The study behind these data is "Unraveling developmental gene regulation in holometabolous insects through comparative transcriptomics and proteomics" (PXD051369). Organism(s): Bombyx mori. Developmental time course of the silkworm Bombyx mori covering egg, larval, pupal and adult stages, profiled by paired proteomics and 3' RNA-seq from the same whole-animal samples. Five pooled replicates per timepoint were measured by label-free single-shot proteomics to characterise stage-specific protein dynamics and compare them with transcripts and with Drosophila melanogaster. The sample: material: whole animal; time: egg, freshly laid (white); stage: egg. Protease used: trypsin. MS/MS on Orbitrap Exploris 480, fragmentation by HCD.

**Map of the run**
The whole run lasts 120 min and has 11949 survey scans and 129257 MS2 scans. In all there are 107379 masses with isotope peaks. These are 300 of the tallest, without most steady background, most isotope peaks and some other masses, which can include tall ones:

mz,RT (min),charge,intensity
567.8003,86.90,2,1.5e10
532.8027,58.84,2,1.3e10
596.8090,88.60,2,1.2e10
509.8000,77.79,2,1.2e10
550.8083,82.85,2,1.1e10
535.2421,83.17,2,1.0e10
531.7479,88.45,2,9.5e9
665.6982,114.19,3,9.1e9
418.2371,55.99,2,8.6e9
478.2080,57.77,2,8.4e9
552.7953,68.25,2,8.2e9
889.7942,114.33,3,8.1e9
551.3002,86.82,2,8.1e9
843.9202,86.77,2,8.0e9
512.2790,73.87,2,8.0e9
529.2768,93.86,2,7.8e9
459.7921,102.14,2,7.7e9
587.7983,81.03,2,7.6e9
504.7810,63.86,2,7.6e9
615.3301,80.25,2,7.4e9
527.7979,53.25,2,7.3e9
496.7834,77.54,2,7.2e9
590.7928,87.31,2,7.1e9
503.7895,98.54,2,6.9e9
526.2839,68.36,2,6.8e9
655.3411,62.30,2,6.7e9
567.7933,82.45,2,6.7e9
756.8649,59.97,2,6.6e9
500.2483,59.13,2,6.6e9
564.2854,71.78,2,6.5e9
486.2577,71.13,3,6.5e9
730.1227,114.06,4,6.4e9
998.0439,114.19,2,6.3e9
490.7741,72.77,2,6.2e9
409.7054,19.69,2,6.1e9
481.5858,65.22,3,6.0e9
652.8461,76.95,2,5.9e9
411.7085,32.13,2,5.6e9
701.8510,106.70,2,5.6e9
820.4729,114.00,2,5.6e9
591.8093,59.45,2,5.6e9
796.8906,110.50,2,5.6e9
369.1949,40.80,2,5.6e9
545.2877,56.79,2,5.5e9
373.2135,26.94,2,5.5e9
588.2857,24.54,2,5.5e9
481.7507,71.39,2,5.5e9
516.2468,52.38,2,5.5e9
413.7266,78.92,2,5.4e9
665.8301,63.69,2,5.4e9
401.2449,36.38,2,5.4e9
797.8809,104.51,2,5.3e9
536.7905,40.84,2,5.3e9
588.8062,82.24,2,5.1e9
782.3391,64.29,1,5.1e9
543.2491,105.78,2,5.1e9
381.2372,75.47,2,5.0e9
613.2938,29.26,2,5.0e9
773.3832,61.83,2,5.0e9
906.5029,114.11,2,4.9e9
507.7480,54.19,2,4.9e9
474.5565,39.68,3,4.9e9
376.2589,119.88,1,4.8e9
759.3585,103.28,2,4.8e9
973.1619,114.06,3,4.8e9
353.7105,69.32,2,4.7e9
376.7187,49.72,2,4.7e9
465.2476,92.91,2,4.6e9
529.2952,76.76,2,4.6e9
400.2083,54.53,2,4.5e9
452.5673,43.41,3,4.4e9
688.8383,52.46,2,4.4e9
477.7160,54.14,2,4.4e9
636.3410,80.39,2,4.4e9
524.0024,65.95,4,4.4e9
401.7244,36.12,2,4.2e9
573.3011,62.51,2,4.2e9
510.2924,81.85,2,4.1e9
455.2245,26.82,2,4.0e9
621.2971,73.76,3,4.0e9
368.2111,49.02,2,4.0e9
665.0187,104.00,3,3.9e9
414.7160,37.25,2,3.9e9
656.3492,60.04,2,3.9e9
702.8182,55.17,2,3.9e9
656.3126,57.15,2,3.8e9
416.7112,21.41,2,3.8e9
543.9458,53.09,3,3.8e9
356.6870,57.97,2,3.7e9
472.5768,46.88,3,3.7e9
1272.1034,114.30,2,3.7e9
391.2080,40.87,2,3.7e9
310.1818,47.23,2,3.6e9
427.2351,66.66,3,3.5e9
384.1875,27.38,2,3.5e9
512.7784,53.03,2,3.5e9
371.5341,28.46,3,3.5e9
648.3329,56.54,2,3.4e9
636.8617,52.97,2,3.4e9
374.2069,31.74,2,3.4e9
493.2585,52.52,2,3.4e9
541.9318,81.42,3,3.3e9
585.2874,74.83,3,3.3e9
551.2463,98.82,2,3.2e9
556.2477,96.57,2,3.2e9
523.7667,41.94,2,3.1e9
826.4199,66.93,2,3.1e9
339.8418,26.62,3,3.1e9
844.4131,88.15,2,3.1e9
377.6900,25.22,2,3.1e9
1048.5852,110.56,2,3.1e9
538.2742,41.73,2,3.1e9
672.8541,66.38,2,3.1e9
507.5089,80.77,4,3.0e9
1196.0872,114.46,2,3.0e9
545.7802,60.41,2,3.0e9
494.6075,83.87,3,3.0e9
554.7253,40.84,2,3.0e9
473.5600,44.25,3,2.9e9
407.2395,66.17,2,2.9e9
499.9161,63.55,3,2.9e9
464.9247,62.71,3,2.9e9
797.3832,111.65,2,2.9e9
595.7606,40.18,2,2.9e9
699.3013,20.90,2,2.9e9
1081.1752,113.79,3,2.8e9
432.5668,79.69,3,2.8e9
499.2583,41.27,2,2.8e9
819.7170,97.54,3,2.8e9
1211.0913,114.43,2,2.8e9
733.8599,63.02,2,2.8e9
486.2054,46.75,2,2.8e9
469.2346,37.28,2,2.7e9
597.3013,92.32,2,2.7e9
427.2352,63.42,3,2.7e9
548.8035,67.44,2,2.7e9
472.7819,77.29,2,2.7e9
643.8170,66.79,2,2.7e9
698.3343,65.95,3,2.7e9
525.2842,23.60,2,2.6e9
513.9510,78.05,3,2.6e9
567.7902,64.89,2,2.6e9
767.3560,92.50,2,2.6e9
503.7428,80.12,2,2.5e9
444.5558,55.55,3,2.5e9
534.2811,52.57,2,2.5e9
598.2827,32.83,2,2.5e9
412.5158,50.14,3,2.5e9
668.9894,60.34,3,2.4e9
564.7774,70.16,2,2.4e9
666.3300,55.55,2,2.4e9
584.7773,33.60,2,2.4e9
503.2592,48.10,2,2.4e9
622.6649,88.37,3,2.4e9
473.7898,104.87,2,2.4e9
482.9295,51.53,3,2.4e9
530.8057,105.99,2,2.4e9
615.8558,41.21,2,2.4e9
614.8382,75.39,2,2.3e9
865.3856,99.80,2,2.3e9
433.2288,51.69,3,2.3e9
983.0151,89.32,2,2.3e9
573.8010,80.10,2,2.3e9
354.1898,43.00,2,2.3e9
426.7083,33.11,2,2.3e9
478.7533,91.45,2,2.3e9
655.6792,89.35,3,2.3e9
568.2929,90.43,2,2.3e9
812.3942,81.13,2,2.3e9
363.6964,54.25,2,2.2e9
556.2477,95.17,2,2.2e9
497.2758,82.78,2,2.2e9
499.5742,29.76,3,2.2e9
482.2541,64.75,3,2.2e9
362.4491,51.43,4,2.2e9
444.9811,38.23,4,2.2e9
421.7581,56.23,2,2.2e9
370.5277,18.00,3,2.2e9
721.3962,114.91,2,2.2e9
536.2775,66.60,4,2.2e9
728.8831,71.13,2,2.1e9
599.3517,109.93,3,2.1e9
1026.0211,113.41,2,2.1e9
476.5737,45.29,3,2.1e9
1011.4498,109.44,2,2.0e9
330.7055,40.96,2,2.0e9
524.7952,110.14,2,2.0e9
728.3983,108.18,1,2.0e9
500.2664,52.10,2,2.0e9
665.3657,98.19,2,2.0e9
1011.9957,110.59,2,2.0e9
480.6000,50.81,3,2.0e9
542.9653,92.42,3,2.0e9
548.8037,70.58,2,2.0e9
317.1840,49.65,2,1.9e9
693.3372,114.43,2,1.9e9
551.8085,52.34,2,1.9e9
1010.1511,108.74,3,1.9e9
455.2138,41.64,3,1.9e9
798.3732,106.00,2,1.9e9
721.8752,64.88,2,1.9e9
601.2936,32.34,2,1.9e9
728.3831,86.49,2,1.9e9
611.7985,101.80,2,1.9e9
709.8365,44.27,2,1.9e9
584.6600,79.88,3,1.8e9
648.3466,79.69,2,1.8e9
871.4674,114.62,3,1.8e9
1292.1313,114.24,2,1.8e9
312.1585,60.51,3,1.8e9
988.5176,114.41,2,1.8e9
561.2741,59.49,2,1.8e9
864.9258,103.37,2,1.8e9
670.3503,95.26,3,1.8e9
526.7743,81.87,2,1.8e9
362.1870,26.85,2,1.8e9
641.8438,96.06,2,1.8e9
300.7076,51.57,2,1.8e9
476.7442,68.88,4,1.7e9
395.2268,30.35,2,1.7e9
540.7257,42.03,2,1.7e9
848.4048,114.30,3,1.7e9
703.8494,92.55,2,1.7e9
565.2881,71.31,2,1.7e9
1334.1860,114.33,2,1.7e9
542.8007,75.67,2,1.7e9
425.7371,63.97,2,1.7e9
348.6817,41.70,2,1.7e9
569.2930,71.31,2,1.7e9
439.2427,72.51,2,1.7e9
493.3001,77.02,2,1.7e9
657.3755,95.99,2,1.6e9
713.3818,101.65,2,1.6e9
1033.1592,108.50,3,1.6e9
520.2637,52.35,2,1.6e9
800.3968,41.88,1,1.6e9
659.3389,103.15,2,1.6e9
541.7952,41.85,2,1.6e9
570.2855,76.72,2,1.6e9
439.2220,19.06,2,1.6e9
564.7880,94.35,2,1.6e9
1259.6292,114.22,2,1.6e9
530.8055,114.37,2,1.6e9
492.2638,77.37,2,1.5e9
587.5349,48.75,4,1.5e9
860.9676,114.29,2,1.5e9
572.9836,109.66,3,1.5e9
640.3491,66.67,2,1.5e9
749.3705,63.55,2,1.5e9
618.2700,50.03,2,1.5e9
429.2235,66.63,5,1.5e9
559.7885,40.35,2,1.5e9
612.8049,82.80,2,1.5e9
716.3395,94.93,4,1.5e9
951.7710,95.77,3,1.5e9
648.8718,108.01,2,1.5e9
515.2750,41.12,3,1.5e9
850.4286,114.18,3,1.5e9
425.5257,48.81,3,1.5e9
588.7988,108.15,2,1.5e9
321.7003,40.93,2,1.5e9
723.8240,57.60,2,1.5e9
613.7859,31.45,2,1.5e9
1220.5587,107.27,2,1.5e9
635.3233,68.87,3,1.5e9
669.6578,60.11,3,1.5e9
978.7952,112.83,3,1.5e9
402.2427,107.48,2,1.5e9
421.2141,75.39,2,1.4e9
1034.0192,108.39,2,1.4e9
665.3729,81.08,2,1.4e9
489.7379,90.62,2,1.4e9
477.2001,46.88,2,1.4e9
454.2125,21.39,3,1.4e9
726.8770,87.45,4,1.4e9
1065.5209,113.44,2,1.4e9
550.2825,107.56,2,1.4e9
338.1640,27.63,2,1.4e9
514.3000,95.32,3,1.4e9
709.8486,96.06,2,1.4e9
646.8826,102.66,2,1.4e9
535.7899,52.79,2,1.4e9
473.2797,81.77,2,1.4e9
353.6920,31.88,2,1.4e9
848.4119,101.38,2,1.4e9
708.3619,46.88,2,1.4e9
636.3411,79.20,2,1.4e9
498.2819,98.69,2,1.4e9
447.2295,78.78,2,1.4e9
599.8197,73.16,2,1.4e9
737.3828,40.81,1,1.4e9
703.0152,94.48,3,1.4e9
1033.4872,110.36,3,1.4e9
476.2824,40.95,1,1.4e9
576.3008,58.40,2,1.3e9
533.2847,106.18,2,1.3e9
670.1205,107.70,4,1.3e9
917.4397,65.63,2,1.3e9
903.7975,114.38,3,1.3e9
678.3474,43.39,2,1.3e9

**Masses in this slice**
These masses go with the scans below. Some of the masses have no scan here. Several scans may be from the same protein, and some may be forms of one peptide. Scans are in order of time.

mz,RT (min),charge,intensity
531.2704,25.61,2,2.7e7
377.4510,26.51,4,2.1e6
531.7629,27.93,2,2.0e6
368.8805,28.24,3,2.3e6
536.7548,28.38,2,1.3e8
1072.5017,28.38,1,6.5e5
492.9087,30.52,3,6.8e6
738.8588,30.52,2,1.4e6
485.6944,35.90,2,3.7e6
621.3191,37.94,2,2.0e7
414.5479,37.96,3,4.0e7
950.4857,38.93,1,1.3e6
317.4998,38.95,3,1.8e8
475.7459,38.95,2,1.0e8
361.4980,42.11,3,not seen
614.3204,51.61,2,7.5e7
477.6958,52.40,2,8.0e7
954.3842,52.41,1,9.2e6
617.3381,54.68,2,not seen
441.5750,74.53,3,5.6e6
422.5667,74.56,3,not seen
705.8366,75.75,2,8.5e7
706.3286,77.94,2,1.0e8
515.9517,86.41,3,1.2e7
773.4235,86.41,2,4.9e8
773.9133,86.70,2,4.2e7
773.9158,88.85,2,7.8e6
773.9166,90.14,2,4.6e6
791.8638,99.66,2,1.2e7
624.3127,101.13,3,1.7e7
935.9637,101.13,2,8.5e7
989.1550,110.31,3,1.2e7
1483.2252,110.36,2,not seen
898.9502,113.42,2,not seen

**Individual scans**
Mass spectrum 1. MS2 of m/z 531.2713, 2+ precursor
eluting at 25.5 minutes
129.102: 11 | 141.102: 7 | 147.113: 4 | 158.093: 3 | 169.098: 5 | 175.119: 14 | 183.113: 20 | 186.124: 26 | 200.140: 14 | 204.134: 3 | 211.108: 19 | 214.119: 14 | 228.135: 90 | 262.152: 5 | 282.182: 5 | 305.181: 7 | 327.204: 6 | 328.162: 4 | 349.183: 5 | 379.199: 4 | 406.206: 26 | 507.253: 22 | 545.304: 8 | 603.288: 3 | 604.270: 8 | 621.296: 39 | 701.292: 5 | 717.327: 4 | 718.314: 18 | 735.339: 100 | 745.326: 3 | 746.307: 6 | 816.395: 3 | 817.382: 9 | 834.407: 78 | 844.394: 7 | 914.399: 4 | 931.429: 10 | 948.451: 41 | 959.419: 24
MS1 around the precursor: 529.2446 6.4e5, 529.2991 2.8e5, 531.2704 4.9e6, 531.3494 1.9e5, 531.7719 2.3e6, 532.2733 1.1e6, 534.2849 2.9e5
Suggested sequence: INVNNTGSSR (confidence 0.99)
Peak labels:
735.339 → y7
228.135 → b2
834.407 → y8
948.451 → y9
621.296 → y6
186.124 → NV-CO internal
406.206 → y4
507.253 → y5
211.108 → b2-NH3
718.314 → y7-NH3
175.119 → y1
214.119 → NV internal
200.140 → a2
931.429 → y9-NH3
817.382 → y8-NH3
604.270 → y6-NH3
327.204 → b3
349.183 → y3
262.152 → y2
717.327 → y7-H2O
328.162 → NVN internal
603.288 → y6-H2O
816.395 → y8-H2O
158.093 → y1-NH3

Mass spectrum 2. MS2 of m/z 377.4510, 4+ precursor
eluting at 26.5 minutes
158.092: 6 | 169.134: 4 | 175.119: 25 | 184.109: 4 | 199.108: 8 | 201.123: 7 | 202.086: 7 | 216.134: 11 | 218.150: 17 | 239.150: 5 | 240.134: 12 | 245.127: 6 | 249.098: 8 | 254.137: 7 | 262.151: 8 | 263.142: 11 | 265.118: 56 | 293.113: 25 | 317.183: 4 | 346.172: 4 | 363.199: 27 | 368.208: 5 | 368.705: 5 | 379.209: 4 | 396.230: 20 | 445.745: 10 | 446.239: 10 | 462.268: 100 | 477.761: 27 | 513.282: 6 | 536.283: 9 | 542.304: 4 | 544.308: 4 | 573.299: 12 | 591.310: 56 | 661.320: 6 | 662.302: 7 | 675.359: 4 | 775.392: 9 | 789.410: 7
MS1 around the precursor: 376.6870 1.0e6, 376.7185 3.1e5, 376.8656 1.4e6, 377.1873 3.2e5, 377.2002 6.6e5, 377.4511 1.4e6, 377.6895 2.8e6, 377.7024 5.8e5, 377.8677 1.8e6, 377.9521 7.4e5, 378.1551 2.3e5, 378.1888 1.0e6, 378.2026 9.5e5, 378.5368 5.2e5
Suggested sequence: HKESAYVRPYTR (confidence 0.90)
Peak labels:
477.761 → y7^2
175.119 → y1
396.230 → y6^2
536.283 → y4
158.092 → y1-NH3
513.282 → y8^2
675.359 → y5-NH3

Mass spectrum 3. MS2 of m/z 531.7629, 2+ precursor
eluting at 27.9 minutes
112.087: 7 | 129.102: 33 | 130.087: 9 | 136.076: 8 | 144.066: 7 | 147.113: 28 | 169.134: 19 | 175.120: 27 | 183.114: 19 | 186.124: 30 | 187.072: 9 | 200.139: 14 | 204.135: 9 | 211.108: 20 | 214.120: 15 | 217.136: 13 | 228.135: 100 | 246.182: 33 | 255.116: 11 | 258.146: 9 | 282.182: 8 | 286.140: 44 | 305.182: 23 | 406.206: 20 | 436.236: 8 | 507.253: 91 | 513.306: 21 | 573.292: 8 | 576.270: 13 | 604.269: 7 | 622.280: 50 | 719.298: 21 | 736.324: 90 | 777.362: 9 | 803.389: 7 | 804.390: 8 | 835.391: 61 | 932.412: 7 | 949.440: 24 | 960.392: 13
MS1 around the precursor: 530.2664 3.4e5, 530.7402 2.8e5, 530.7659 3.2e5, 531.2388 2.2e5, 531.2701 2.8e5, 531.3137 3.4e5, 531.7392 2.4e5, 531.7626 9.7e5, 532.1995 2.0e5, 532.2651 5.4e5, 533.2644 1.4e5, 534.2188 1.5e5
Compared with scan 1, this peptide measures about 0.98 Da heavier. Shared peaks include scan 1's b2, y1, y4 and y5. Moved by the same mass: that scan's y6 to 622.280, y7 to 736.324, y8 to 835.391, y9 to 949.440.
Suggested sequence: INVNN[Deamidated]TGSSR (confidence 0.98)
Peak labels:
228.135 → b2
507.253 → y5
736.324 → y7
835.391 → y8
622.280 → y6
186.124 → NV-CO internal
175.120 → y1
949.440 → y9
719.298 → y7-NH3
211.108 → b2-NH3
406.206 → y4
214.120 → NV internal
200.139 → a2
112.087 → R-NH3 immonium
932.412 → y9-NH3
604.269 → y6-H2O

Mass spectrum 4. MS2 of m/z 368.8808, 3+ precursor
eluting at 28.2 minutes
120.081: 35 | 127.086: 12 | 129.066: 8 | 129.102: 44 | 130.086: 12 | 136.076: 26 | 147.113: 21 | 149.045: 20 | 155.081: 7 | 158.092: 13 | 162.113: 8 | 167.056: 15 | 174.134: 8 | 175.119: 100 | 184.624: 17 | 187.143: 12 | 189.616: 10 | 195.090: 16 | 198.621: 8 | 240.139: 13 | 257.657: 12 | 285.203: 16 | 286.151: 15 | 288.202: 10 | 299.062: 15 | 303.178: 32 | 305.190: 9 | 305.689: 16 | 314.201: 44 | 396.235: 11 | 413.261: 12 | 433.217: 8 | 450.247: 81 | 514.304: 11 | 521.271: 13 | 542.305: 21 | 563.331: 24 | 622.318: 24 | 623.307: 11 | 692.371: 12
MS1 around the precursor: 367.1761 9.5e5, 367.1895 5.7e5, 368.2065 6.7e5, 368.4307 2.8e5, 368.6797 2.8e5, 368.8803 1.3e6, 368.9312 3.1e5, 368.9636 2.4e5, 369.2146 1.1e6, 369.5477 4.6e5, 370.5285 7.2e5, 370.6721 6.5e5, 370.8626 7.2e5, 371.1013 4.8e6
Suggested sequence: RKQELFQR (confidence 0.99)
Peak labels:
175.119 → y1
450.247 → y3
120.081 → F immonium
303.178 → y2
563.331 → y4
542.305 → b4
285.203 → b2
286.151 → y2-NH3
158.092 → y1-NH3
692.371 → y5
413.261 → b3
396.235 → b3-NH3
198.621 → b3-NH3^2
433.217 → y3-NH3

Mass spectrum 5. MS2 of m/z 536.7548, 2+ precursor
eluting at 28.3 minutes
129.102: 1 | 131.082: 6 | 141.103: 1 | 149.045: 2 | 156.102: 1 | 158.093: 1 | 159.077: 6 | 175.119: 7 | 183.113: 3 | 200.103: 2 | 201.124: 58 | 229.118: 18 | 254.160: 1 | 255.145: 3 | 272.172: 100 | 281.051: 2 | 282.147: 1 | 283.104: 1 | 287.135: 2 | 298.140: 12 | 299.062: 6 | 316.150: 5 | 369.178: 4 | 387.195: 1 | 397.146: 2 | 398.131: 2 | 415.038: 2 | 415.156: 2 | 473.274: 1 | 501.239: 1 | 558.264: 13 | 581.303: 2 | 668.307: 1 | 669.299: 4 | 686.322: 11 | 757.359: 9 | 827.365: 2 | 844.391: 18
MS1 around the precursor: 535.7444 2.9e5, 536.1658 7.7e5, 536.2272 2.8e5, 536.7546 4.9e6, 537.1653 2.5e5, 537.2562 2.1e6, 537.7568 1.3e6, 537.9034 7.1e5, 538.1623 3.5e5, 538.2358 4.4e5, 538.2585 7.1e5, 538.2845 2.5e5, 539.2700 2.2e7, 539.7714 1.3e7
Suggested sequence: DLSAQGNDPR (confidence 0.99)
Peak labels:
272.172 → y2
201.124 → a2
844.391 → y8
229.118 → b2
558.264 → y5
298.140 → b3-H2O
757.359 → y7
175.119 → y1
131.082 → SA-CO internal
159.077 → SA internal
316.150 → b3
369.178 → b4-H2O
669.299 → y6-NH3
255.145 → y2-NH3
415.156 → QGND internal
200.103 → AQ internal
287.135 → SAQ internal
827.365 → y8-NH3
254.160 → y2-H2O
387.195 → y3
668.307 → b7-H2O
501.239 → y4
158.093 → y1-NH3

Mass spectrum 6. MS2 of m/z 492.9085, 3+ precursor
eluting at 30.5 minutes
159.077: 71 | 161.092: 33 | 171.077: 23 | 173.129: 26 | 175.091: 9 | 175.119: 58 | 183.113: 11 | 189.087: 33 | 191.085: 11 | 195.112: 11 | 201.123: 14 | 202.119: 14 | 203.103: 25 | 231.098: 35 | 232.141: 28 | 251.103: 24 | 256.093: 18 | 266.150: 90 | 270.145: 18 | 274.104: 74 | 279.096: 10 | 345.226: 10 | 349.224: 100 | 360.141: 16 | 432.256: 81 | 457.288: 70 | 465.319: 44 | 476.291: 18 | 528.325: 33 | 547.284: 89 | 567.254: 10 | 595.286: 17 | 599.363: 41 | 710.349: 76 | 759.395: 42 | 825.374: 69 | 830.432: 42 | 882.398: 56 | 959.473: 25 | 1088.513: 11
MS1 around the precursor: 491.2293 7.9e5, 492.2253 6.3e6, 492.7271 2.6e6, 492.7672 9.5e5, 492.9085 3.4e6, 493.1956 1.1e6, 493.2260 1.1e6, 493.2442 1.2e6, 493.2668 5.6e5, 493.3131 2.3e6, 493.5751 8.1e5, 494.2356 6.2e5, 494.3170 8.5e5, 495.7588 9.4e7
Suggested sequence: STVTEEAC[Carbamidomethyl]AAPGKR (confidence 0.99)
Peak labels:
457.288 → y4
175.119 → y1
759.395 → y7
830.432 → y8
599.363 → y6
528.325 → y5
161.092 → a2
189.087 → b2
959.473 → y9
171.077 → b2-H2O
270.145 → b3-H2O
595.286 → y11^2
360.141 → TEE internal
1088.513 → y10

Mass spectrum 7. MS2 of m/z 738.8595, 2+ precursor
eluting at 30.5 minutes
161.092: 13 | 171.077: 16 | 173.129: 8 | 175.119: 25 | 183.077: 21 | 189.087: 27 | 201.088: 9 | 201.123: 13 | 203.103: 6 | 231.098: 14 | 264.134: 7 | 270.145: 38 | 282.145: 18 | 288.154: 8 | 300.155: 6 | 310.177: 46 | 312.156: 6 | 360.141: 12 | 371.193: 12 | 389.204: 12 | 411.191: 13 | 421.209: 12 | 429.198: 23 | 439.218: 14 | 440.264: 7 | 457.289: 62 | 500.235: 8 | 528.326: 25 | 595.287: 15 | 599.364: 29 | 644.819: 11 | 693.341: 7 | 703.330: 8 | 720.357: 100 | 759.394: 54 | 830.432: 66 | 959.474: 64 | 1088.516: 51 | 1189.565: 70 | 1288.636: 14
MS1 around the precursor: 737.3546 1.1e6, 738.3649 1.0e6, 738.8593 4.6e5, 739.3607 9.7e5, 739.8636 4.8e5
The same neutral mass as scan 6, at another charge and at about the same time. Shared peaks include that scan's y4, y5, y6, y7, y8, y9, y10 and y11^2.
Suggested sequence: STVTEEAC[Carbamidomethyl]AAPGKR (confidence 0.99)
Peak labels:
1189.565 → y11
830.432 → y8
959.474 → y9
457.289 → y4
759.394 → y7
1088.516 → y10
270.145 → b3-H2O
599.364 → y6
189.087 → b2
528.326 → y5
175.119 → y1
183.077 → EA-H2O internal
171.077 → b2-H2O
595.287 → y11^2
231.098 → TE internal
1288.636 → y12
161.092 → a2
201.123 → TV internal
389.204 → b4
360.141 → TEE internal
371.193 → b4-H2O
644.819 → y12^2
201.088 → EA internal
500.235 → b5-H2O
288.154 → b3
173.129 → TV-CO internal
440.264 → y4-NH3
203.103 → TE-CO internal

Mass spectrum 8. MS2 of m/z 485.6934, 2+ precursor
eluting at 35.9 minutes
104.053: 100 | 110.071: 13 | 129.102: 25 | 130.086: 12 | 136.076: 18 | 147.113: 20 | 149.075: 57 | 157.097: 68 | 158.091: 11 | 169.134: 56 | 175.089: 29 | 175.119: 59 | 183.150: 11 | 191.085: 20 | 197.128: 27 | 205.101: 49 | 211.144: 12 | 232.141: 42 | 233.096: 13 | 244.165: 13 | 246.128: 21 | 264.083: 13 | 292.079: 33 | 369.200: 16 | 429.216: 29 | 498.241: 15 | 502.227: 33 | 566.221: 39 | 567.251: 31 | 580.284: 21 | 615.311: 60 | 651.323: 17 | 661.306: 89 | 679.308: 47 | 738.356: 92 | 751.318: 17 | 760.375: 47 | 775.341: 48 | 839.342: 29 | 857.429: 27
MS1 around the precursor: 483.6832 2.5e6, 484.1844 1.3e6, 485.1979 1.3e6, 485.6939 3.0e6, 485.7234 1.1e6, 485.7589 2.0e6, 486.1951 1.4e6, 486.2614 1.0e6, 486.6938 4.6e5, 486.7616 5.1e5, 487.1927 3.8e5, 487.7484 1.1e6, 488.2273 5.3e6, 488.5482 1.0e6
Suggested sequence: MC[Carbamidomethyl]IEM[Oxidation]DR (confidence 0.99)
Peak labels:
104.053 → M immonium
615.311 → y5-CH4SO
175.119 → y1
775.341 → y6-CH4SO
679.308 → y5
566.221 → y4
502.227 → y4-CH4SO
292.079 → b2
839.342 → y6
264.083 → a2
158.091 → y1-NH3

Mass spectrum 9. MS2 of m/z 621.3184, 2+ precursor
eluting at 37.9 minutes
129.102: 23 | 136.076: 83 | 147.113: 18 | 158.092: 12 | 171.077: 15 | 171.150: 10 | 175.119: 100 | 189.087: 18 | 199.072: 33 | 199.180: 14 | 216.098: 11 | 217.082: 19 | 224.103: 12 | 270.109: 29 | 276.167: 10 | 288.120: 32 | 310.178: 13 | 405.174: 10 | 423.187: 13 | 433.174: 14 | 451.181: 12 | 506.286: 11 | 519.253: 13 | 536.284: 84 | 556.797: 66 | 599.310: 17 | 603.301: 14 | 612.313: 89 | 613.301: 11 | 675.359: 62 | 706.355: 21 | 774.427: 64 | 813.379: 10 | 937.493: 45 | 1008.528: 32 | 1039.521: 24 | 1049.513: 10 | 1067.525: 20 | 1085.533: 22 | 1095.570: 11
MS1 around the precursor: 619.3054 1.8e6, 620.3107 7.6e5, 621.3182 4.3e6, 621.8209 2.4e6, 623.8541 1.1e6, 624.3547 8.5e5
Suggested sequence: ESAYVRPYTR (confidence 0.99)
Peak labels:
175.119 → y1
612.313 → precursor-H2O^2
536.284 → y4
136.076 → Y immonium
556.797 → y9^2
774.427 → y6-NH3
675.359 → y5-NH3
937.493 → y7-NH3
199.072 → b2-H2O
1008.528 → y8-NH3
288.120 → b3
270.109 → b3-H2O
1039.521 → a9
706.355 → b6
1067.525 → b9
217.082 → b2
189.087 → a2
433.174 → b4-H2O
423.187 → a4
519.253 → y4-NH3
451.181 → b4
158.092 → y1-NH3
1095.570 → y9-NH3
276.167 → y2
1049.513 → b9-H2O

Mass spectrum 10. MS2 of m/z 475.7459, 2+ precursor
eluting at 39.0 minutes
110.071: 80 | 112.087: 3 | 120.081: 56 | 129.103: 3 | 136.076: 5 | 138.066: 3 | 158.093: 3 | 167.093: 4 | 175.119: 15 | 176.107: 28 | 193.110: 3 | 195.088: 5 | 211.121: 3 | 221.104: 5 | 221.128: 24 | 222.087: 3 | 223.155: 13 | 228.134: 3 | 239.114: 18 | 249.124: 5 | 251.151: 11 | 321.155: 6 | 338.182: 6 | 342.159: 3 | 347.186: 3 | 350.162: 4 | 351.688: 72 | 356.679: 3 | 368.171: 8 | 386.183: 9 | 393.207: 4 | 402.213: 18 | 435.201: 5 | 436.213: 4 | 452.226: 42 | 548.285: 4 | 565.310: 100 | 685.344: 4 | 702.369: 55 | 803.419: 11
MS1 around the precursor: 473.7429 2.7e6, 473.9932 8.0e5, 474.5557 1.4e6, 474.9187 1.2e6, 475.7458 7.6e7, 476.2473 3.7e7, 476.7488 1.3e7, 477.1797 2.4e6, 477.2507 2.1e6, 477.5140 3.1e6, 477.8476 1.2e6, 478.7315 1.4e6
Suggested sequence: FTHLNYR (confidence 0.99)
Peak labels:
565.310 → y4
110.071 → H immonium
351.688 → y5^2
120.081 → F immonium
702.369 → y5
452.226 → y3
221.128 → a2
239.114 → TH internal
402.213 → y6^2
175.119 → y1
223.155 → HL-CO internal
803.419 → y6
251.151 → HL internal
386.183 → b3
368.171 → b3-H2O
321.155 → y2-NH3
338.182 → y2
221.104 → TH-H2O internal
435.201 → y3-NH3
136.076 → Y immonium
249.124 → b2
685.344 → y5-NH3
393.207 → y6-H2O^2
548.285 → y4-NH3
112.087 → R-NH3 immonium
228.134 → LN internal
158.093 → y1-NH3
211.121 → TH-CO internal

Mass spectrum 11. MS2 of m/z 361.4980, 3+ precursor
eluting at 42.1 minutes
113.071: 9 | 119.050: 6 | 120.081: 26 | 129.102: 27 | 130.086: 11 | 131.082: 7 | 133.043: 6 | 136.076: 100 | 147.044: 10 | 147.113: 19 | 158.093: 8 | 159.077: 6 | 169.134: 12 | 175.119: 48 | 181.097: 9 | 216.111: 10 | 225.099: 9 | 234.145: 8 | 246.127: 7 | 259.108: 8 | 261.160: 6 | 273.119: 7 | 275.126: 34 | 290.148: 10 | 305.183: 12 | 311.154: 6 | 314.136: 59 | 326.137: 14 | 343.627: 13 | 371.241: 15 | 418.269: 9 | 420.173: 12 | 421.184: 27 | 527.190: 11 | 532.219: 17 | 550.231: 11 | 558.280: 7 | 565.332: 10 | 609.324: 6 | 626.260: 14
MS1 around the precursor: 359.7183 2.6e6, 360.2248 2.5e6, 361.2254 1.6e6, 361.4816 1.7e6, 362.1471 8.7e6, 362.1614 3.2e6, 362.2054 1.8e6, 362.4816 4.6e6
Suggested sequence: KMC[Carbamidomethyl]IEMDR (confidence 0.99)
Peak labels:
175.119 → y1
421.184 → y3
532.219 → y4-H2O
420.173 → b3
550.231 → y4
290.148 → y2
158.093 → y1-NH3
273.119 → y2-NH3
133.043 → C(cam) immonium

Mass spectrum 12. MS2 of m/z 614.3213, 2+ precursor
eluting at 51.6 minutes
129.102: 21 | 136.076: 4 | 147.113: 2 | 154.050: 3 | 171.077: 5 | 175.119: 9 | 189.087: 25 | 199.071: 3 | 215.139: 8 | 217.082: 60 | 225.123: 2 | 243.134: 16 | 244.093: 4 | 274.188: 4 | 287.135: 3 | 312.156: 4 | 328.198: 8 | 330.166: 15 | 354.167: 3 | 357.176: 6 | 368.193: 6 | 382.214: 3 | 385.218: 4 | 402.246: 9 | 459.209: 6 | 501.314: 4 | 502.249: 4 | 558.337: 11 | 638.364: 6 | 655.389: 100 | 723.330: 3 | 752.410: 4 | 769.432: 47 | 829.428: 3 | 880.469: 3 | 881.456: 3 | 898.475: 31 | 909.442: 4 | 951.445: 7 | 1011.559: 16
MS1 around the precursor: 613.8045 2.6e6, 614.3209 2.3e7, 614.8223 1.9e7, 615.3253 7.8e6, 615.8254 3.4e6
Suggested sequence: SELENPGVQVR (confidence 0.99)
Peak labels:
655.389 → y6
217.082 → b2
769.432 → y7
898.475 → y8
189.087 → a2
1011.559 → y9
243.134 → EL internal
330.166 → b3
558.337 → y5
402.246 → y3
175.119 → y1
215.139 → EL-CO internal
328.198 → y6^2
357.176 → LEN internal
638.364 → y6-NH3
368.193 → NPGV internal
459.209 → b4
385.218 → y7^2
312.156 → b3-H2O
501.314 → y4
752.410 → y7-NH3
244.093 → EN internal
274.188 → y2
880.469 → y8-H2O
881.456 → y8-NH3
199.071 → b2-H2O
225.123 → EL-H2O internal

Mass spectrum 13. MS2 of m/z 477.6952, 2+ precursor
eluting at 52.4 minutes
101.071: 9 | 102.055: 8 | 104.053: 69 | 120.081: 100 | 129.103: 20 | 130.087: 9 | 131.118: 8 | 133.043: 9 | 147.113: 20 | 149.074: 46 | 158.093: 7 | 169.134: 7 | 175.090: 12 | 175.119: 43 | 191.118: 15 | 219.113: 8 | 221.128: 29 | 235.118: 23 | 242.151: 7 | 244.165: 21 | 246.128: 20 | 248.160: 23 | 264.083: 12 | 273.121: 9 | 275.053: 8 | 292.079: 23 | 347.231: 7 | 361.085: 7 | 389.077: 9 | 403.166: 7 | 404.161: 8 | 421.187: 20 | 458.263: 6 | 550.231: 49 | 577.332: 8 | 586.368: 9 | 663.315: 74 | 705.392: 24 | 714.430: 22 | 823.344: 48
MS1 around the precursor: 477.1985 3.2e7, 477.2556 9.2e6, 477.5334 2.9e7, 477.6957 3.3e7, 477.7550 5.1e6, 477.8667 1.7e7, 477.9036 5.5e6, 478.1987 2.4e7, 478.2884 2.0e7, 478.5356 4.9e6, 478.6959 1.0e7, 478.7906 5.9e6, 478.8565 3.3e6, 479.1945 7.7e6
Compared with scan 8, the neutral mass is about 16.00 Da lighter. Shared peaks include scan 8's b2 and y1. Shifted by that mass: scan 8's y4 to 550.231, y5 to 663.315, y6 to 823.344.
Suggested sequence: MC[Carbamidomethyl]IEMDR (confidence 0.99)
Peak labels:
663.315 → y5
104.053 → M immonium
550.231 → y4
823.344 → y6
175.119 → y1
292.079 → b2
421.187 → y3
264.083 → a2
133.043 → C(cam) immonium
273.121 → y2-NH3
404.161 → y3-NH3
102.055 → E immonium
403.166 → y6-H2O^2
158.093 → y1-NH3

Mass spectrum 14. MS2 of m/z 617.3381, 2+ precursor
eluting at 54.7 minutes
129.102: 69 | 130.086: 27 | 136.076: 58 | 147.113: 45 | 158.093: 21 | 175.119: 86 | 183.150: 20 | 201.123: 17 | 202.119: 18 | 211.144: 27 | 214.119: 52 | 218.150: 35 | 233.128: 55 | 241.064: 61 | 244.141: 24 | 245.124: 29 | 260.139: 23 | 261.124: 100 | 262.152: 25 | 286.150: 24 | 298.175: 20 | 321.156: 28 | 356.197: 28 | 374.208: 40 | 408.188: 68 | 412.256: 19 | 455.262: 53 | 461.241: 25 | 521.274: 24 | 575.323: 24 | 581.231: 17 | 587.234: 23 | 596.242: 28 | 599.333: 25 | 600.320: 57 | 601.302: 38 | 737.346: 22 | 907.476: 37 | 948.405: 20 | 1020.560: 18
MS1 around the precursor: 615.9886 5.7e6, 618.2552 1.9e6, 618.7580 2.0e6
Suggested sequence: not identified

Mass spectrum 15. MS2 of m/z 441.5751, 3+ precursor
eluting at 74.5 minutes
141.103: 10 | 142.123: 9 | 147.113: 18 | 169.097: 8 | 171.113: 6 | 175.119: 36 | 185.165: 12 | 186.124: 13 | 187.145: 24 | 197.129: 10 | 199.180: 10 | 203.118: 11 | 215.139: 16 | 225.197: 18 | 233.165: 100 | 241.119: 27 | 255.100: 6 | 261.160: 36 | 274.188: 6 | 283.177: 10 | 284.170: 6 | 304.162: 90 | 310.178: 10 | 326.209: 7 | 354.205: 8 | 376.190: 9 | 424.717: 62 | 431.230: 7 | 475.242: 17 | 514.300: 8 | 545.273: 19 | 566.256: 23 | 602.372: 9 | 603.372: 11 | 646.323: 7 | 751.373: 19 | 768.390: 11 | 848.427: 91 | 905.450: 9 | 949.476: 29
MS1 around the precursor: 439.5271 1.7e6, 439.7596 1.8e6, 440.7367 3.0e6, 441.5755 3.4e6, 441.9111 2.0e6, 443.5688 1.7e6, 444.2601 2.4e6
Suggested sequence: IFITPK[Carbamidomethyl]FDER (confidence 0.90)
Peak labels:
233.165 → a2
848.427 → y6
304.162 → y2
424.717 → y6^2
261.160 → b2
175.119 → y1
949.476 → y7
187.145 → IT-CO internal
566.256 → y4
545.273 → PK[Carbamidomethyl]FD internal
751.373 → y5
475.242 → y7^2
215.139 → IT internal
197.129 → IT-H2O internal
283.177 → PK[Carbamidomethyl] internal
376.190 → y5^2

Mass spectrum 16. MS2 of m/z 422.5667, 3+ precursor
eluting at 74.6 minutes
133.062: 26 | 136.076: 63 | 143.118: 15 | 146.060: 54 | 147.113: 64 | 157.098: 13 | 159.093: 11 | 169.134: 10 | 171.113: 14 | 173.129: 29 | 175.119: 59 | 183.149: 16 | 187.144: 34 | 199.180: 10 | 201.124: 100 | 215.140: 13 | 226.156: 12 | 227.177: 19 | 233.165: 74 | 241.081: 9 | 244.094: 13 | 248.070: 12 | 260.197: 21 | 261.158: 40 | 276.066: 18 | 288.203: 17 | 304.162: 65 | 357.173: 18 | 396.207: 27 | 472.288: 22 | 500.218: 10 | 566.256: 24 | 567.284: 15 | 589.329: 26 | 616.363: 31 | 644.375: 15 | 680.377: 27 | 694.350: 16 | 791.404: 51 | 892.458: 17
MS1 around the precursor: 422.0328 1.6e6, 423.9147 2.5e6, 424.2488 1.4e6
Compared with scan 15, this peptide measures about 57.03 Da lighter. The peaks in common include scan 15's b2, y1, y2 and y4. Moved by the same mass, divided by the ion's charge: that scan's y5 to 694.350, y6 to 791.404, y6^2 to 396.207, y7 to 892.458.
Suggested sequence: IFITPKFDER (confidence 0.99)
Peak labels:
233.165 → a2
304.162 → y2
175.119 → y1
791.404 → y6
261.158 → b2
396.207 → y6^2
566.256 → y4
892.458 → y7
694.350 → y5

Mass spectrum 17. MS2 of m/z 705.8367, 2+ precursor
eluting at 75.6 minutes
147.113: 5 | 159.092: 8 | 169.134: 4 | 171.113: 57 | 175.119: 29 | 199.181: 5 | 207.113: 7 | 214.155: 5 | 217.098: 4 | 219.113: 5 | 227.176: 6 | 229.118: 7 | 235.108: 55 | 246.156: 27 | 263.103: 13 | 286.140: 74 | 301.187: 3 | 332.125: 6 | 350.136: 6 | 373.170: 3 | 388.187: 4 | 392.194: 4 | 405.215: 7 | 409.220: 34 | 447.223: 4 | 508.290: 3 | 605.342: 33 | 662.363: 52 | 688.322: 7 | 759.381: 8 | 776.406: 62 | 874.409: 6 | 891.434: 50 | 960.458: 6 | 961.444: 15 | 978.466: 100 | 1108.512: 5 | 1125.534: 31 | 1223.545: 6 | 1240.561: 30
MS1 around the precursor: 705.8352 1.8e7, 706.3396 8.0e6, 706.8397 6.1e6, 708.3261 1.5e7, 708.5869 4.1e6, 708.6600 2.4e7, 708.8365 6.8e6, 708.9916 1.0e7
Suggested sequence: GLDFSDNGPVYAR (confidence 0.99)
Peak labels:
978.466 → y9
286.140 → b3
776.406 → y7
171.113 → b2
235.108 → FS internal
662.363 → y6
891.434 → y8
409.220 → y3
605.342 → y5
1125.534 → y10
1240.561 → y11
175.119 → y1
246.156 → y2
961.444 → y9-NH3
263.103 → DF internal
759.381 → y7-NH3
229.118 → LD internal
207.113 → FS-CO internal
332.125 → DFS-H2O internal
874.409 → y8-NH3
960.458 → y9-H2O
350.136 → DFS internal
1223.545 → y11-NH3
1108.512 → y10-NH3
392.194 → y3-NH3
217.098 → FS-H2O internal
508.290 → y4

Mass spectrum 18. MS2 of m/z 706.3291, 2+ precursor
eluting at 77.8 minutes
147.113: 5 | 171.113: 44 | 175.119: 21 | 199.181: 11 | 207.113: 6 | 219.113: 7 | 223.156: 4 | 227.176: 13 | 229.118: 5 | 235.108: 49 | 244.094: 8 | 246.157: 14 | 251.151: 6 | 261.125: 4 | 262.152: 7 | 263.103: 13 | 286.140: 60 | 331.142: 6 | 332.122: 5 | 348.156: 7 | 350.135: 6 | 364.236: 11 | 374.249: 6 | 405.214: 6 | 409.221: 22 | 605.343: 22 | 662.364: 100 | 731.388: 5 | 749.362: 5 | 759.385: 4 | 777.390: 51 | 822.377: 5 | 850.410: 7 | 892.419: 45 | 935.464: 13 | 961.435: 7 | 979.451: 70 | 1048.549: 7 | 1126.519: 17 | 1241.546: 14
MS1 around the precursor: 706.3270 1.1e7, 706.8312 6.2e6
Against scan 17, this peptide measures about 0.98 Da heavier. The peaks in common include scan 17's b2, b3, y1, y2, y3, y5 and y6. Moved by the same mass: that scan's y7 to 777.390, y8 to 892.419, y9 to 979.451, y10 to 1126.519, y11 to 1241.546.
Suggested sequence: GLDFSDN[Deamidated]GPVYAR (confidence 0.99)
Peak labels:
662.364 → y6
979.451 → y9
286.140 → b3
777.390 → y7
235.108 → FS internal
892.419 → y8
171.113 → b2
605.343 → y5
409.221 → y3
175.119 → y1
1126.519 → y10
246.157 → y2
1241.546 → y11
263.103 → DF internal
961.435 → y9-H2O
207.113 → FS-CO internal
350.135 → DFS internal
229.118 → LD internal

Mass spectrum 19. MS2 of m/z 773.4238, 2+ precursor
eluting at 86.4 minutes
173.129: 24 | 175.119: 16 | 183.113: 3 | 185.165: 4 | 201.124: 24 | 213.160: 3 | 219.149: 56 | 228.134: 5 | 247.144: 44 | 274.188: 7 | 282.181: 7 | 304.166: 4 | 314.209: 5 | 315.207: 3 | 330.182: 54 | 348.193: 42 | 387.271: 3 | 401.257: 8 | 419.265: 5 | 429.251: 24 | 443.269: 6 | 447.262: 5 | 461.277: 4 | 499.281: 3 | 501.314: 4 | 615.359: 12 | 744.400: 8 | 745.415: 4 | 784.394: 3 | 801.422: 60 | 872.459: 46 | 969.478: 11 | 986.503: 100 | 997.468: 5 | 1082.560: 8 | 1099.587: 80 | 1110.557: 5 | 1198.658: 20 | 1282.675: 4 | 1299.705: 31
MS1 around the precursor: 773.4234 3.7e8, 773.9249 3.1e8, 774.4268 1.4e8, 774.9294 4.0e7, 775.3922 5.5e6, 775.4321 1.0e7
Suggested sequence: FVTVLNAGENNIVR (confidence 0.99)
Peak labels:
986.503 → y9
1099.587 → y10
801.422 → y7
219.149 → a2
330.182 → b3-H2O
872.459 → y8
247.144 → b2
348.193 → b3
1299.705 → y12
173.129 → VT-CO internal
429.251 → b4-H2O
201.124 → VT internal
1198.658 → y11
175.119 → y1
615.359 → y5
969.478 → y9-NH3
744.400 → y6
1082.560 → y10-NH3
274.188 → y2
447.262 → b4
314.209 → TVL internal
228.134 → LN internal
419.265 → a4
1282.675 → y12-NH3
501.314 → y4
185.165 → VL-CO internal
387.271 → y3
183.113 → VT-H2O internal
784.394 → y7-NH3
213.160 → VL internal

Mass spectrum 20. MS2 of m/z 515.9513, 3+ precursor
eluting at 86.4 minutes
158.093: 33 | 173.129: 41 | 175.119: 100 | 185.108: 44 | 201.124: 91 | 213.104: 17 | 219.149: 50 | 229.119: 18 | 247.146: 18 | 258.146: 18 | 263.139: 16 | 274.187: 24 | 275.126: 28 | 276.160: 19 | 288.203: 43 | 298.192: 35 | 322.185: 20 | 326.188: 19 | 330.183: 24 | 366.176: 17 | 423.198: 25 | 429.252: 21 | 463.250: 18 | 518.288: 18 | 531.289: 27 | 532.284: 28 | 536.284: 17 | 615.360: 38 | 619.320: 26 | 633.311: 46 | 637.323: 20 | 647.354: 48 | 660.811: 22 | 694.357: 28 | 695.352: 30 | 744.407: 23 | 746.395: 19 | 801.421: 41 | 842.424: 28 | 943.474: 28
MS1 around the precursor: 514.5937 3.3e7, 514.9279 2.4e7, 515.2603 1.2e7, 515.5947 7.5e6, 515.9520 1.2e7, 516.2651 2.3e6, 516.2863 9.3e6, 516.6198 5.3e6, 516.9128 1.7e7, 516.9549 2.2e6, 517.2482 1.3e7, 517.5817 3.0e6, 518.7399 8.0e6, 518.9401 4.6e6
Same neutral mass as scan 19, at another charge and at about the same time. Shared peaks include scan 19's b2, y1, y2, y5, y6 and y7.
Suggested sequence: FVTVLNAGENNIVR (confidence 0.90)
Peak labels:
175.119 → y1
219.149 → a2
801.421 → y7
615.360 → y5
158.093 → y1-NH3
274.187 → y2
330.183 → b3-H2O
744.407 → y6
429.252 → b4-H2O
247.146 → b2

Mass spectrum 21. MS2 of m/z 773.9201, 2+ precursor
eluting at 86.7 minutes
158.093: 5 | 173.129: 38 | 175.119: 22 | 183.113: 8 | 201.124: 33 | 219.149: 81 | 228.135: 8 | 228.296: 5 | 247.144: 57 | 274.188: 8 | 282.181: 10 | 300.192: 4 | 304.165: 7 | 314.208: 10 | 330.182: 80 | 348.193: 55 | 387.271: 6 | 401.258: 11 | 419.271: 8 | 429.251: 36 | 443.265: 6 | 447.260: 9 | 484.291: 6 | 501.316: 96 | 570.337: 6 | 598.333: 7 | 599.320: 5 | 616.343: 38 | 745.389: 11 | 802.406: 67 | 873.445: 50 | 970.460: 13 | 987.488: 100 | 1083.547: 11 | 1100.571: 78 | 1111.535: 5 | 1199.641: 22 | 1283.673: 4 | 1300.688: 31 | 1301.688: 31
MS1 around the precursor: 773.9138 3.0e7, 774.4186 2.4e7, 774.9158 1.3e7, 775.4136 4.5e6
Compared with scan 19, this peptide measures about 0.99 Da heavier. Shared peaks include scan 19's b2, b3, b4, y1, y2, y3 and y4. Moved by the same mass: that scan's y5 to 616.343, y6 to 745.389, y7 to 802.406, y8 to 873.445, y9 to 987.488.
Suggested sequence: FVTVLNAGEN[Deamidated]NIVR (confidence 0.85)
Peak labels:
987.488 → y9
501.316 → y4
219.149 → a2
330.182 → b3-H2O
1100.571 → y10
802.406 → y7
247.144 → b2
348.193 → b3
873.445 → y8
173.129 → VT-CO internal
616.343 → y5
429.251 → b4-H2O
201.124 → VT internal
1301.688 → y12 isotope
1300.688 → y12
175.119 → y1
1199.641 → y11
970.460 → y9-NH3
745.389 → y6
1083.547 → y10-NH3
314.208 → TVL internal
282.181 → VTV-H2O internal
447.260 → b4
228.135 → LN internal
183.113 → VT-H2O internal
274.188 → y2
387.271 → y3
484.291 → y4-NH3
599.320 → y5-NH3
158.093 → y1-NH3
300.192 → VTV internal

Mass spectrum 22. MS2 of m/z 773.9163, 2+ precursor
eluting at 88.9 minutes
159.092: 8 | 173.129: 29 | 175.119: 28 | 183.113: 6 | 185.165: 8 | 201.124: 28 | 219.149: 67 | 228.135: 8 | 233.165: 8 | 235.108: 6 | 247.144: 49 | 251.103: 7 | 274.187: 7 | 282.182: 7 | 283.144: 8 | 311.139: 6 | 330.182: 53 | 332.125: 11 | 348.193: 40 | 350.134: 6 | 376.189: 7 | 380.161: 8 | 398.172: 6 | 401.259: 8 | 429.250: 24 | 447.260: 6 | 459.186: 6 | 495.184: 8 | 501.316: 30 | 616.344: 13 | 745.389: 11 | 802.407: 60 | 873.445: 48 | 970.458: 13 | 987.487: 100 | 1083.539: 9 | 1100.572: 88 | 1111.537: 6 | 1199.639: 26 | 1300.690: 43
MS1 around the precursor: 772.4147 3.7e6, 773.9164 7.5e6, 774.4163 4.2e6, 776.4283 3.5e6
The same precursor as scan 21, but 2 min later. Shared peaks include that scan's y5, y6, y7, y8, y9, y10, y11 and y12.
Suggested sequence: FVTVLNAGEN[Deamidated]NIVR (confidence 0.98)
Peak labels:
987.487 → y9
1100.572 → y10
219.149 → a2
802.407 → y7
330.182 → b3-H2O
247.144 → b2
873.445 → y8
1300.690 → y12
348.193 → b3
501.316 → y4
173.129 → VT-CO internal
201.124 → VT internal
175.119 → y1
1199.639 → y11
429.250 → b4-H2O
970.458 → y9-NH3
616.344 → y5
745.389 → y6
1083.539 → y10-NH3
228.135 → LN internal
274.187 → y2
447.260 → b4
183.113 → VT-H2O internal

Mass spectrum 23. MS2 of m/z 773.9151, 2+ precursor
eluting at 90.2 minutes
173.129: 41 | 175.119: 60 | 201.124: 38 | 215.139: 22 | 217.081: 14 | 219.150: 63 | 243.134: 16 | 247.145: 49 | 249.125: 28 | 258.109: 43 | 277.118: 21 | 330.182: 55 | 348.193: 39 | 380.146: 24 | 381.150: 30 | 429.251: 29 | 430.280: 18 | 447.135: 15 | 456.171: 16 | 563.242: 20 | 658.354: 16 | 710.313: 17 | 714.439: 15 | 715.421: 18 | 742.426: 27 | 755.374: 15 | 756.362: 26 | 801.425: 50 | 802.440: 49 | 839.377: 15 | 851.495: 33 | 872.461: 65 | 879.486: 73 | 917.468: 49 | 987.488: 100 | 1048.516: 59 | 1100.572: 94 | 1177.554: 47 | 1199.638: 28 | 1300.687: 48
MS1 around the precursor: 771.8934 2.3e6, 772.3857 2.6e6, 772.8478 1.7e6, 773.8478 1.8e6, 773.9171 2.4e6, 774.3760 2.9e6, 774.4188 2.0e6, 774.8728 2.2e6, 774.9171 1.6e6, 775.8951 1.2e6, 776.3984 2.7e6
The same precursor as scan 22. A modification may sit on another residue here, which would move the fragments between the two sites. The peaks in common include scan 22's b2, b3, y1, y9, y10, y11 and y12.
Suggested sequence: FVTVLN[Deamidated]AGENNIVR (confidence 0.99)
Peak labels:
987.488 → y9
1100.572 → y10
872.461 → y8
219.150 → a2
175.119 → y1
330.182 → b3-H2O
801.425 → y7
247.145 → b2
1300.687 → y12
258.109 → AGE internal
173.129 → VT-CO internal
348.193 → b3
201.124 → VT internal
429.251 → b4-H2O
1199.638 → y11

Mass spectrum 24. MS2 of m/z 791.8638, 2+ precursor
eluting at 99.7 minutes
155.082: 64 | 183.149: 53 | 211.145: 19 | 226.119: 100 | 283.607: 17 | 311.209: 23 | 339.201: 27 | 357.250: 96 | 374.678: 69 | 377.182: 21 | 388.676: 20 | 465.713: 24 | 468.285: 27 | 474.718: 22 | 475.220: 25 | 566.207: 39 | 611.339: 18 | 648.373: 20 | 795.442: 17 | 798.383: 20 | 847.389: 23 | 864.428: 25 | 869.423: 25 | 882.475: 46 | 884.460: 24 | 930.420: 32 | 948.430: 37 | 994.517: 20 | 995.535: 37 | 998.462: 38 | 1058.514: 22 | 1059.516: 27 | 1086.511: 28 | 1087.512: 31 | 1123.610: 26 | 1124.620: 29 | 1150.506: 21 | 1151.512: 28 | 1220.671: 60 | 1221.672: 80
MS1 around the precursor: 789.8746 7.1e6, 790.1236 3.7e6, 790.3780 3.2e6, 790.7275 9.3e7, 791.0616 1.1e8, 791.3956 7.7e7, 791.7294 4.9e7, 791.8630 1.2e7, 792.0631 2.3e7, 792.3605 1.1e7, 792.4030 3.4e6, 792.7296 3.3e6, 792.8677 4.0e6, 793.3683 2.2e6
Suggested sequence: [Gln->pyro-Glu]-QLTC[Carbamidomethyl]VEASSFC[Carbamidomethyl]GLK (confidence 0.60)
Peak labels:
998.462 → y9
869.423 → y8
798.383 → y7
Likely co-fragmented peptide: M[Oxidation]RDM[Oxidation]PIATMAPGALSFYQPLK (3+), giving y3 357.250, b4 566.207, y5 648.373, y6 795.442, y7 882.475, b8 948.430, y10 1123.610, b10 1150.506, y11 1220.671

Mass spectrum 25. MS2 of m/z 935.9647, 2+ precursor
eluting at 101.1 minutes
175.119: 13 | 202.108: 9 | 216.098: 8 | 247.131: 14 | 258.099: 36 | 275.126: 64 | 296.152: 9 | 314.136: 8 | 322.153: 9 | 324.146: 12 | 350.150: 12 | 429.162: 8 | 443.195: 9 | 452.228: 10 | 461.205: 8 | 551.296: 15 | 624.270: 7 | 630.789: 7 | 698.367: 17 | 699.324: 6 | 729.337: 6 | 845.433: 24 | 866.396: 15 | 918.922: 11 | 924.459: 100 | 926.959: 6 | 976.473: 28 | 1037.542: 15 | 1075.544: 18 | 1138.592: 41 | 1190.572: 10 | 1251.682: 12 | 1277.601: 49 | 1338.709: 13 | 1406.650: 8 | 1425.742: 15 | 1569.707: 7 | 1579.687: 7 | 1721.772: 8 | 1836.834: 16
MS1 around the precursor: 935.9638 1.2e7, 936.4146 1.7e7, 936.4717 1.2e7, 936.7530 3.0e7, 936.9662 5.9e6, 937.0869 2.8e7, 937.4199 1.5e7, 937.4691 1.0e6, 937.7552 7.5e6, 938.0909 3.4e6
Suggested sequence: QSTESSITIPFEQTFR (confidence 0.99)
Peak labels:
924.459 → y7
1138.592 → y9
551.296 → y4
1037.542 → y8
1425.742 → y12
1338.709 → y11
175.119 → y1
1251.682 → y10
429.162 → b4-NH3
216.098 → b2
926.959 → precursor-H2O^2

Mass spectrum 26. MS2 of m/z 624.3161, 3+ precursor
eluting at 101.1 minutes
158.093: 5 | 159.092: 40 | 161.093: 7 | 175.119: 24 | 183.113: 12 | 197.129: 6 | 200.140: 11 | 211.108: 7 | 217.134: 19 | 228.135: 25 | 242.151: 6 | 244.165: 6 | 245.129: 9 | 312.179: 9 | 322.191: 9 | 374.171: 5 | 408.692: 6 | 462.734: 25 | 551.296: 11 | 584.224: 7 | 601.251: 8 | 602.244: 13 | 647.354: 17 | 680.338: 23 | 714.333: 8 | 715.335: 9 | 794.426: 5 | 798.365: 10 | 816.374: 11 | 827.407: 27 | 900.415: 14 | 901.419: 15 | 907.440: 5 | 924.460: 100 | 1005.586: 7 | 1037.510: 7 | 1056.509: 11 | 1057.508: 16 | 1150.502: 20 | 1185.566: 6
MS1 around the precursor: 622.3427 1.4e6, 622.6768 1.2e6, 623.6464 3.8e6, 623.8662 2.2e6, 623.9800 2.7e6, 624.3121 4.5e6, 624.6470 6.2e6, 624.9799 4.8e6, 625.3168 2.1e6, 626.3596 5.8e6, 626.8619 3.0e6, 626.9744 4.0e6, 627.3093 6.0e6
The same neutral mass as scan 25, at another charge and at about the same time. Shared peaks include that scan's y1, y4 and y7.
Suggested sequence: QSTESSITIPFEQTFR (confidence 0.90)
Peak labels:
924.460 → y7
827.407 → y6
462.734 → y7^2
175.119 → y1
680.338 → y5
217.134 → PF-CO internal
602.244 → b6-H2O
551.296 → y4
816.374 → b8-H2O
245.129 → PF internal
322.191 → y2
715.335 → b7-H2O
158.093 → y1-NH3
374.171 → PFE internal
907.440 → y7-NH3
Likely co-fragmented peptide: LNLGTWQGVWLC[Carbamidomethyl]EHR (3+), giving b2 228.135, y2 312.179, y4 601.251, y5 714.333, y6 900.415, y8 1056.509

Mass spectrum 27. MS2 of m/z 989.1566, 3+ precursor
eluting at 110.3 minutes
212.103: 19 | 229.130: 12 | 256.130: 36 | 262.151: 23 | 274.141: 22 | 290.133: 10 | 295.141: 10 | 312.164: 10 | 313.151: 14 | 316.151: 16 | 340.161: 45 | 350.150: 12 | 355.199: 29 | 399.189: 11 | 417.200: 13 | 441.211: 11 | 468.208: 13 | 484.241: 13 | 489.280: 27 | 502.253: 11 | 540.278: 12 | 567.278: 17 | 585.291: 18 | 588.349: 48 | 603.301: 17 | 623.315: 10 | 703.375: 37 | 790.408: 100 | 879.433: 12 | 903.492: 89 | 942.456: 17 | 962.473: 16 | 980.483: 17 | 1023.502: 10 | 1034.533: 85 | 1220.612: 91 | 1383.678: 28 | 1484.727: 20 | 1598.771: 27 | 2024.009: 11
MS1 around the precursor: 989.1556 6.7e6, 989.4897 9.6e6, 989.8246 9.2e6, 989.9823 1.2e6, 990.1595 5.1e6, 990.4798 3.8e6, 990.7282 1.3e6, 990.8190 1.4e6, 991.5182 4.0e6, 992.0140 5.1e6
Suggested sequence: SVSVETPGGQPNTLNTYWMLSDVNLSR (confidence 0.90)
Peak labels:
790.408 → y7
1220.612 → y10
903.492 → y8
1034.533 → y9
588.349 → y5
340.161 → QPN internal
703.375 → y6
256.130 → b3-H2O
355.199 → b4-H2O
1383.678 → y11
489.280 → y4
1598.771 → y13
262.151 → y2
274.141 → b3
1484.727 → y12
212.103 → PN internal
585.291 → b6-H2O
942.456 → b10
603.301 → b6
316.151 → SVE internal
313.151 → PNT internal
417.200 → SVET internal
484.241 → b5-H2O
350.150 → YW internal
540.278 → PNTLN internal
502.253 → b5
441.211 → QPNT internal
2024.009 → y17
295.141 → PNT-H2O internal

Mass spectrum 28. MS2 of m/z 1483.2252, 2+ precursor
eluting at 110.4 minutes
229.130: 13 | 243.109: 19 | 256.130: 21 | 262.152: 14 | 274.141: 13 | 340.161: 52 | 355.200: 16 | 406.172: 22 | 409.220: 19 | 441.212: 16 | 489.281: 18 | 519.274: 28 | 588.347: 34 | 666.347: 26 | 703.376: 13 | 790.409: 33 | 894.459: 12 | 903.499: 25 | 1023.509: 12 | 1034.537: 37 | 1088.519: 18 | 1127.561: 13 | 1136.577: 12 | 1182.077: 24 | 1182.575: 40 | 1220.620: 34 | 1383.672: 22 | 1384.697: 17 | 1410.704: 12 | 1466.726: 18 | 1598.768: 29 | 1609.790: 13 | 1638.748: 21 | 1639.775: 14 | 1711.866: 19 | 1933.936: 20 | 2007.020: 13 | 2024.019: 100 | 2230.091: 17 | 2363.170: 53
Same neutral mass as scan 27, in a different charge state and at about the same time. Recurring here: that scan's y6, y7, y8, y9, y10, y11, y13 and y17.
Suggested sequence: SVSVETPGGQPNTLNTYWMLSDVNLSR (confidence 0.90)
Peak labels:
2024.019 → y17
2363.170 → y21
340.161 → QPN internal
1182.575 → y21^2 isotope
1034.537 → y9
588.347 → y5
1220.620 → y10
790.409 → y7
1598.768 → y13
903.499 → y8
1182.077 → y21^2
1383.672 → y11
256.130 → b3-H2O
243.109 → GGQ internal
1711.866 → y14
1466.726 → y12-H2O
489.281 → y4
441.212 → QPNT internal
355.200 → b4-H2O
262.152 → y2
703.376 → y6
274.141 → b3

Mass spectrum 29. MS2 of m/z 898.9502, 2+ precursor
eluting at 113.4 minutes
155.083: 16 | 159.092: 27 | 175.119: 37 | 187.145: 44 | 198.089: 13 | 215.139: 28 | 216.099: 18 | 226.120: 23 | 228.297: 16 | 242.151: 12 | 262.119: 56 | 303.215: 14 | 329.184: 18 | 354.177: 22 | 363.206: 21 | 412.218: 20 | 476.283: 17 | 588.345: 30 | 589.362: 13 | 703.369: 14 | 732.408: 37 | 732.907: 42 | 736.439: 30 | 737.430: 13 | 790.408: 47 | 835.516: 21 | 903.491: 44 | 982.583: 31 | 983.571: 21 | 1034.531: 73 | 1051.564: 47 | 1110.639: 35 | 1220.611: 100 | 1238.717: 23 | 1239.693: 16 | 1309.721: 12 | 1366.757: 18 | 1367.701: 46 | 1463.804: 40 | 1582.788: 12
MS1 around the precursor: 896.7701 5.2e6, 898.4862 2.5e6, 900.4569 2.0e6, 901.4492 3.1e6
Suggested sequence: TLNTFWMLSDVNLSR (confidence 0.99)
Peak labels:
1220.611 → y10
1034.531 → y9
790.408 → y7
187.145 → a2
903.491 → y8
175.119 → y1
588.345 → y5
215.139 → b2
159.092 → W immonium
412.218 → b4-H2O
329.184 → b3
216.099 → NT internal
703.369 → y6
198.089 → NT-H2O internal
1582.788 → y13

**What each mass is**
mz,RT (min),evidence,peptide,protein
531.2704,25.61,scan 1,INVNNTGSSR,Phenoloxidase subunit 2 (Q27452)
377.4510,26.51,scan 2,HKESAYVRPYTR,Phenoloxidase subunit 2 (Q27452)
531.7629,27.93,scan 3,INVNN[Deamidated]TGSSR,Phenoloxidase subunit 2 (Q27452)
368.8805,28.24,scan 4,RKQELFQR,Uncharacterized protein (A0A8R1WJX9)
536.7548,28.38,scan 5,DLSAQGNDPR,Phenoloxidase subunit 2 (Q27452)
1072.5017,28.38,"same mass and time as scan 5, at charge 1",DLSAQGNDPR,Phenoloxidase subunit 2 (Q27452)
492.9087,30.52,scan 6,STVTEEAC[Carbamidomethyl]AAPGKR,Uncharacterized protein (A0A8R1WJX9)
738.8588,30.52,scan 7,STVTEEAC[Carbamidomethyl]AAPGKR,Uncharacterized protein (A0A8R1WJX9)
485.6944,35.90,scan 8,MC[Carbamidomethyl]IEM[Oxidation]DR,Phenoloxidase subunit 2 (Q27452)
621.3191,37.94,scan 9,ESAYVRPYTR,Phenoloxidase subunit 2 (Q27452)
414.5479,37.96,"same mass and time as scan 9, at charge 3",ESAYVRPYTR,Phenoloxidase subunit 2 (Q27452)
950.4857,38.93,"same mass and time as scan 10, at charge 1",FTHLNYR,Phenoloxidase subunit 2 (Q27452)
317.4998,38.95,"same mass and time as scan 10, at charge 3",FTHLNYR,Phenoloxidase subunit 2 (Q27452)
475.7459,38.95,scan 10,FTHLNYR,Phenoloxidase subunit 2 (Q27452)
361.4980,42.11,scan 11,KMC[Carbamidomethyl]IEMDR,Phenoloxidase subunit 2 (Q27452)
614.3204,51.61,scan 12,SELENPGVQVR,Phenoloxidase subunit 2 (Q27452)
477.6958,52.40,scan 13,MC[Carbamidomethyl]IEMDR,Phenoloxidase subunit 2 (Q27452)
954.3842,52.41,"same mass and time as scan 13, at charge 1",MC[Carbamidomethyl]IEMDR,Phenoloxidase subunit 2 (Q27452)
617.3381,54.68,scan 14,unknown,-
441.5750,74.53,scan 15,IFITPK[Carbamidomethyl]FDER,Phenoloxidase subunit 2 (Q27452)
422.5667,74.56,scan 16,IFITPKFDER,Phenoloxidase subunit 2 (Q27452)
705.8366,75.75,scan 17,GLDFSDNGPVYAR,Phenoloxidase subunit 2 (Q27452)
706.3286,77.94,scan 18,GLDFSDN[Deamidated]GPVYAR,Phenoloxidase subunit 2 (Q27452)
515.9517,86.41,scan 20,FVTVLNAGENNIVR,Phenoloxidase subunit 2 (Q27452)
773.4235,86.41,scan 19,FVTVLNAGENNIVR,Phenoloxidase subunit 2 (Q27452)
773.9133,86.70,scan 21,FVTVLNAGEN[Deamidated]NIVR,Phenoloxidase subunit 2 (Q27452)
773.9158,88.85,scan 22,FVTVLNAGEN[Deamidated]NIVR,Phenoloxidase subunit 2 (Q27452)
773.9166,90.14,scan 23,FVTVLN[Deamidated]AGENNIVR,Phenoloxidase subunit 2 (Q27452)
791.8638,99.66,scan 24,[Gln->pyro-Glu]-QLTC[Carbamidomethyl]VEASSFC[Carbamidomethyl]GLK (uncertain),"Phenoloxidase subunit 2 (Q27452), if the peptide is right"
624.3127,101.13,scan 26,QSTESSITIPFEQTFR,Phenoloxidase subunit 2 (Q27452)
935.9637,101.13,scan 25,QSTESSITIPFEQTFR,Phenoloxidase subunit 2 (Q27452)
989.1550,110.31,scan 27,SVSVETPGGQPNTLNTYWMLSDVNLSR,-
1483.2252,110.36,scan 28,SVSVETPGGQPNTLNTYWMLSDVNLSR,-
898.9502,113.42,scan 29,TLNTFWMLSDVNLSR,Phenoloxidase subunit 2 (Q27452)

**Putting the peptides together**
- Scans 1, 2, 3, 5, 8, 9, 10, 11, 12, 13, 15, 16, 17, 18, 19, 20, 21, 22, 23, 25, 26 and 29: 13 peptides of Phenoloxidase subunit 2 (Q27452). These scans cover residues 416-438, 451-485, 491-500, 506-515 and 526-573 of its 693 residues. Scan 24 may belong here too.
- Scans 4, 6 and 7: 2 peptides of Uncharacterized protein (101744608, A0A8R1WJX9). These scans cover residues 46-59 and 78-85 of its 130 residues.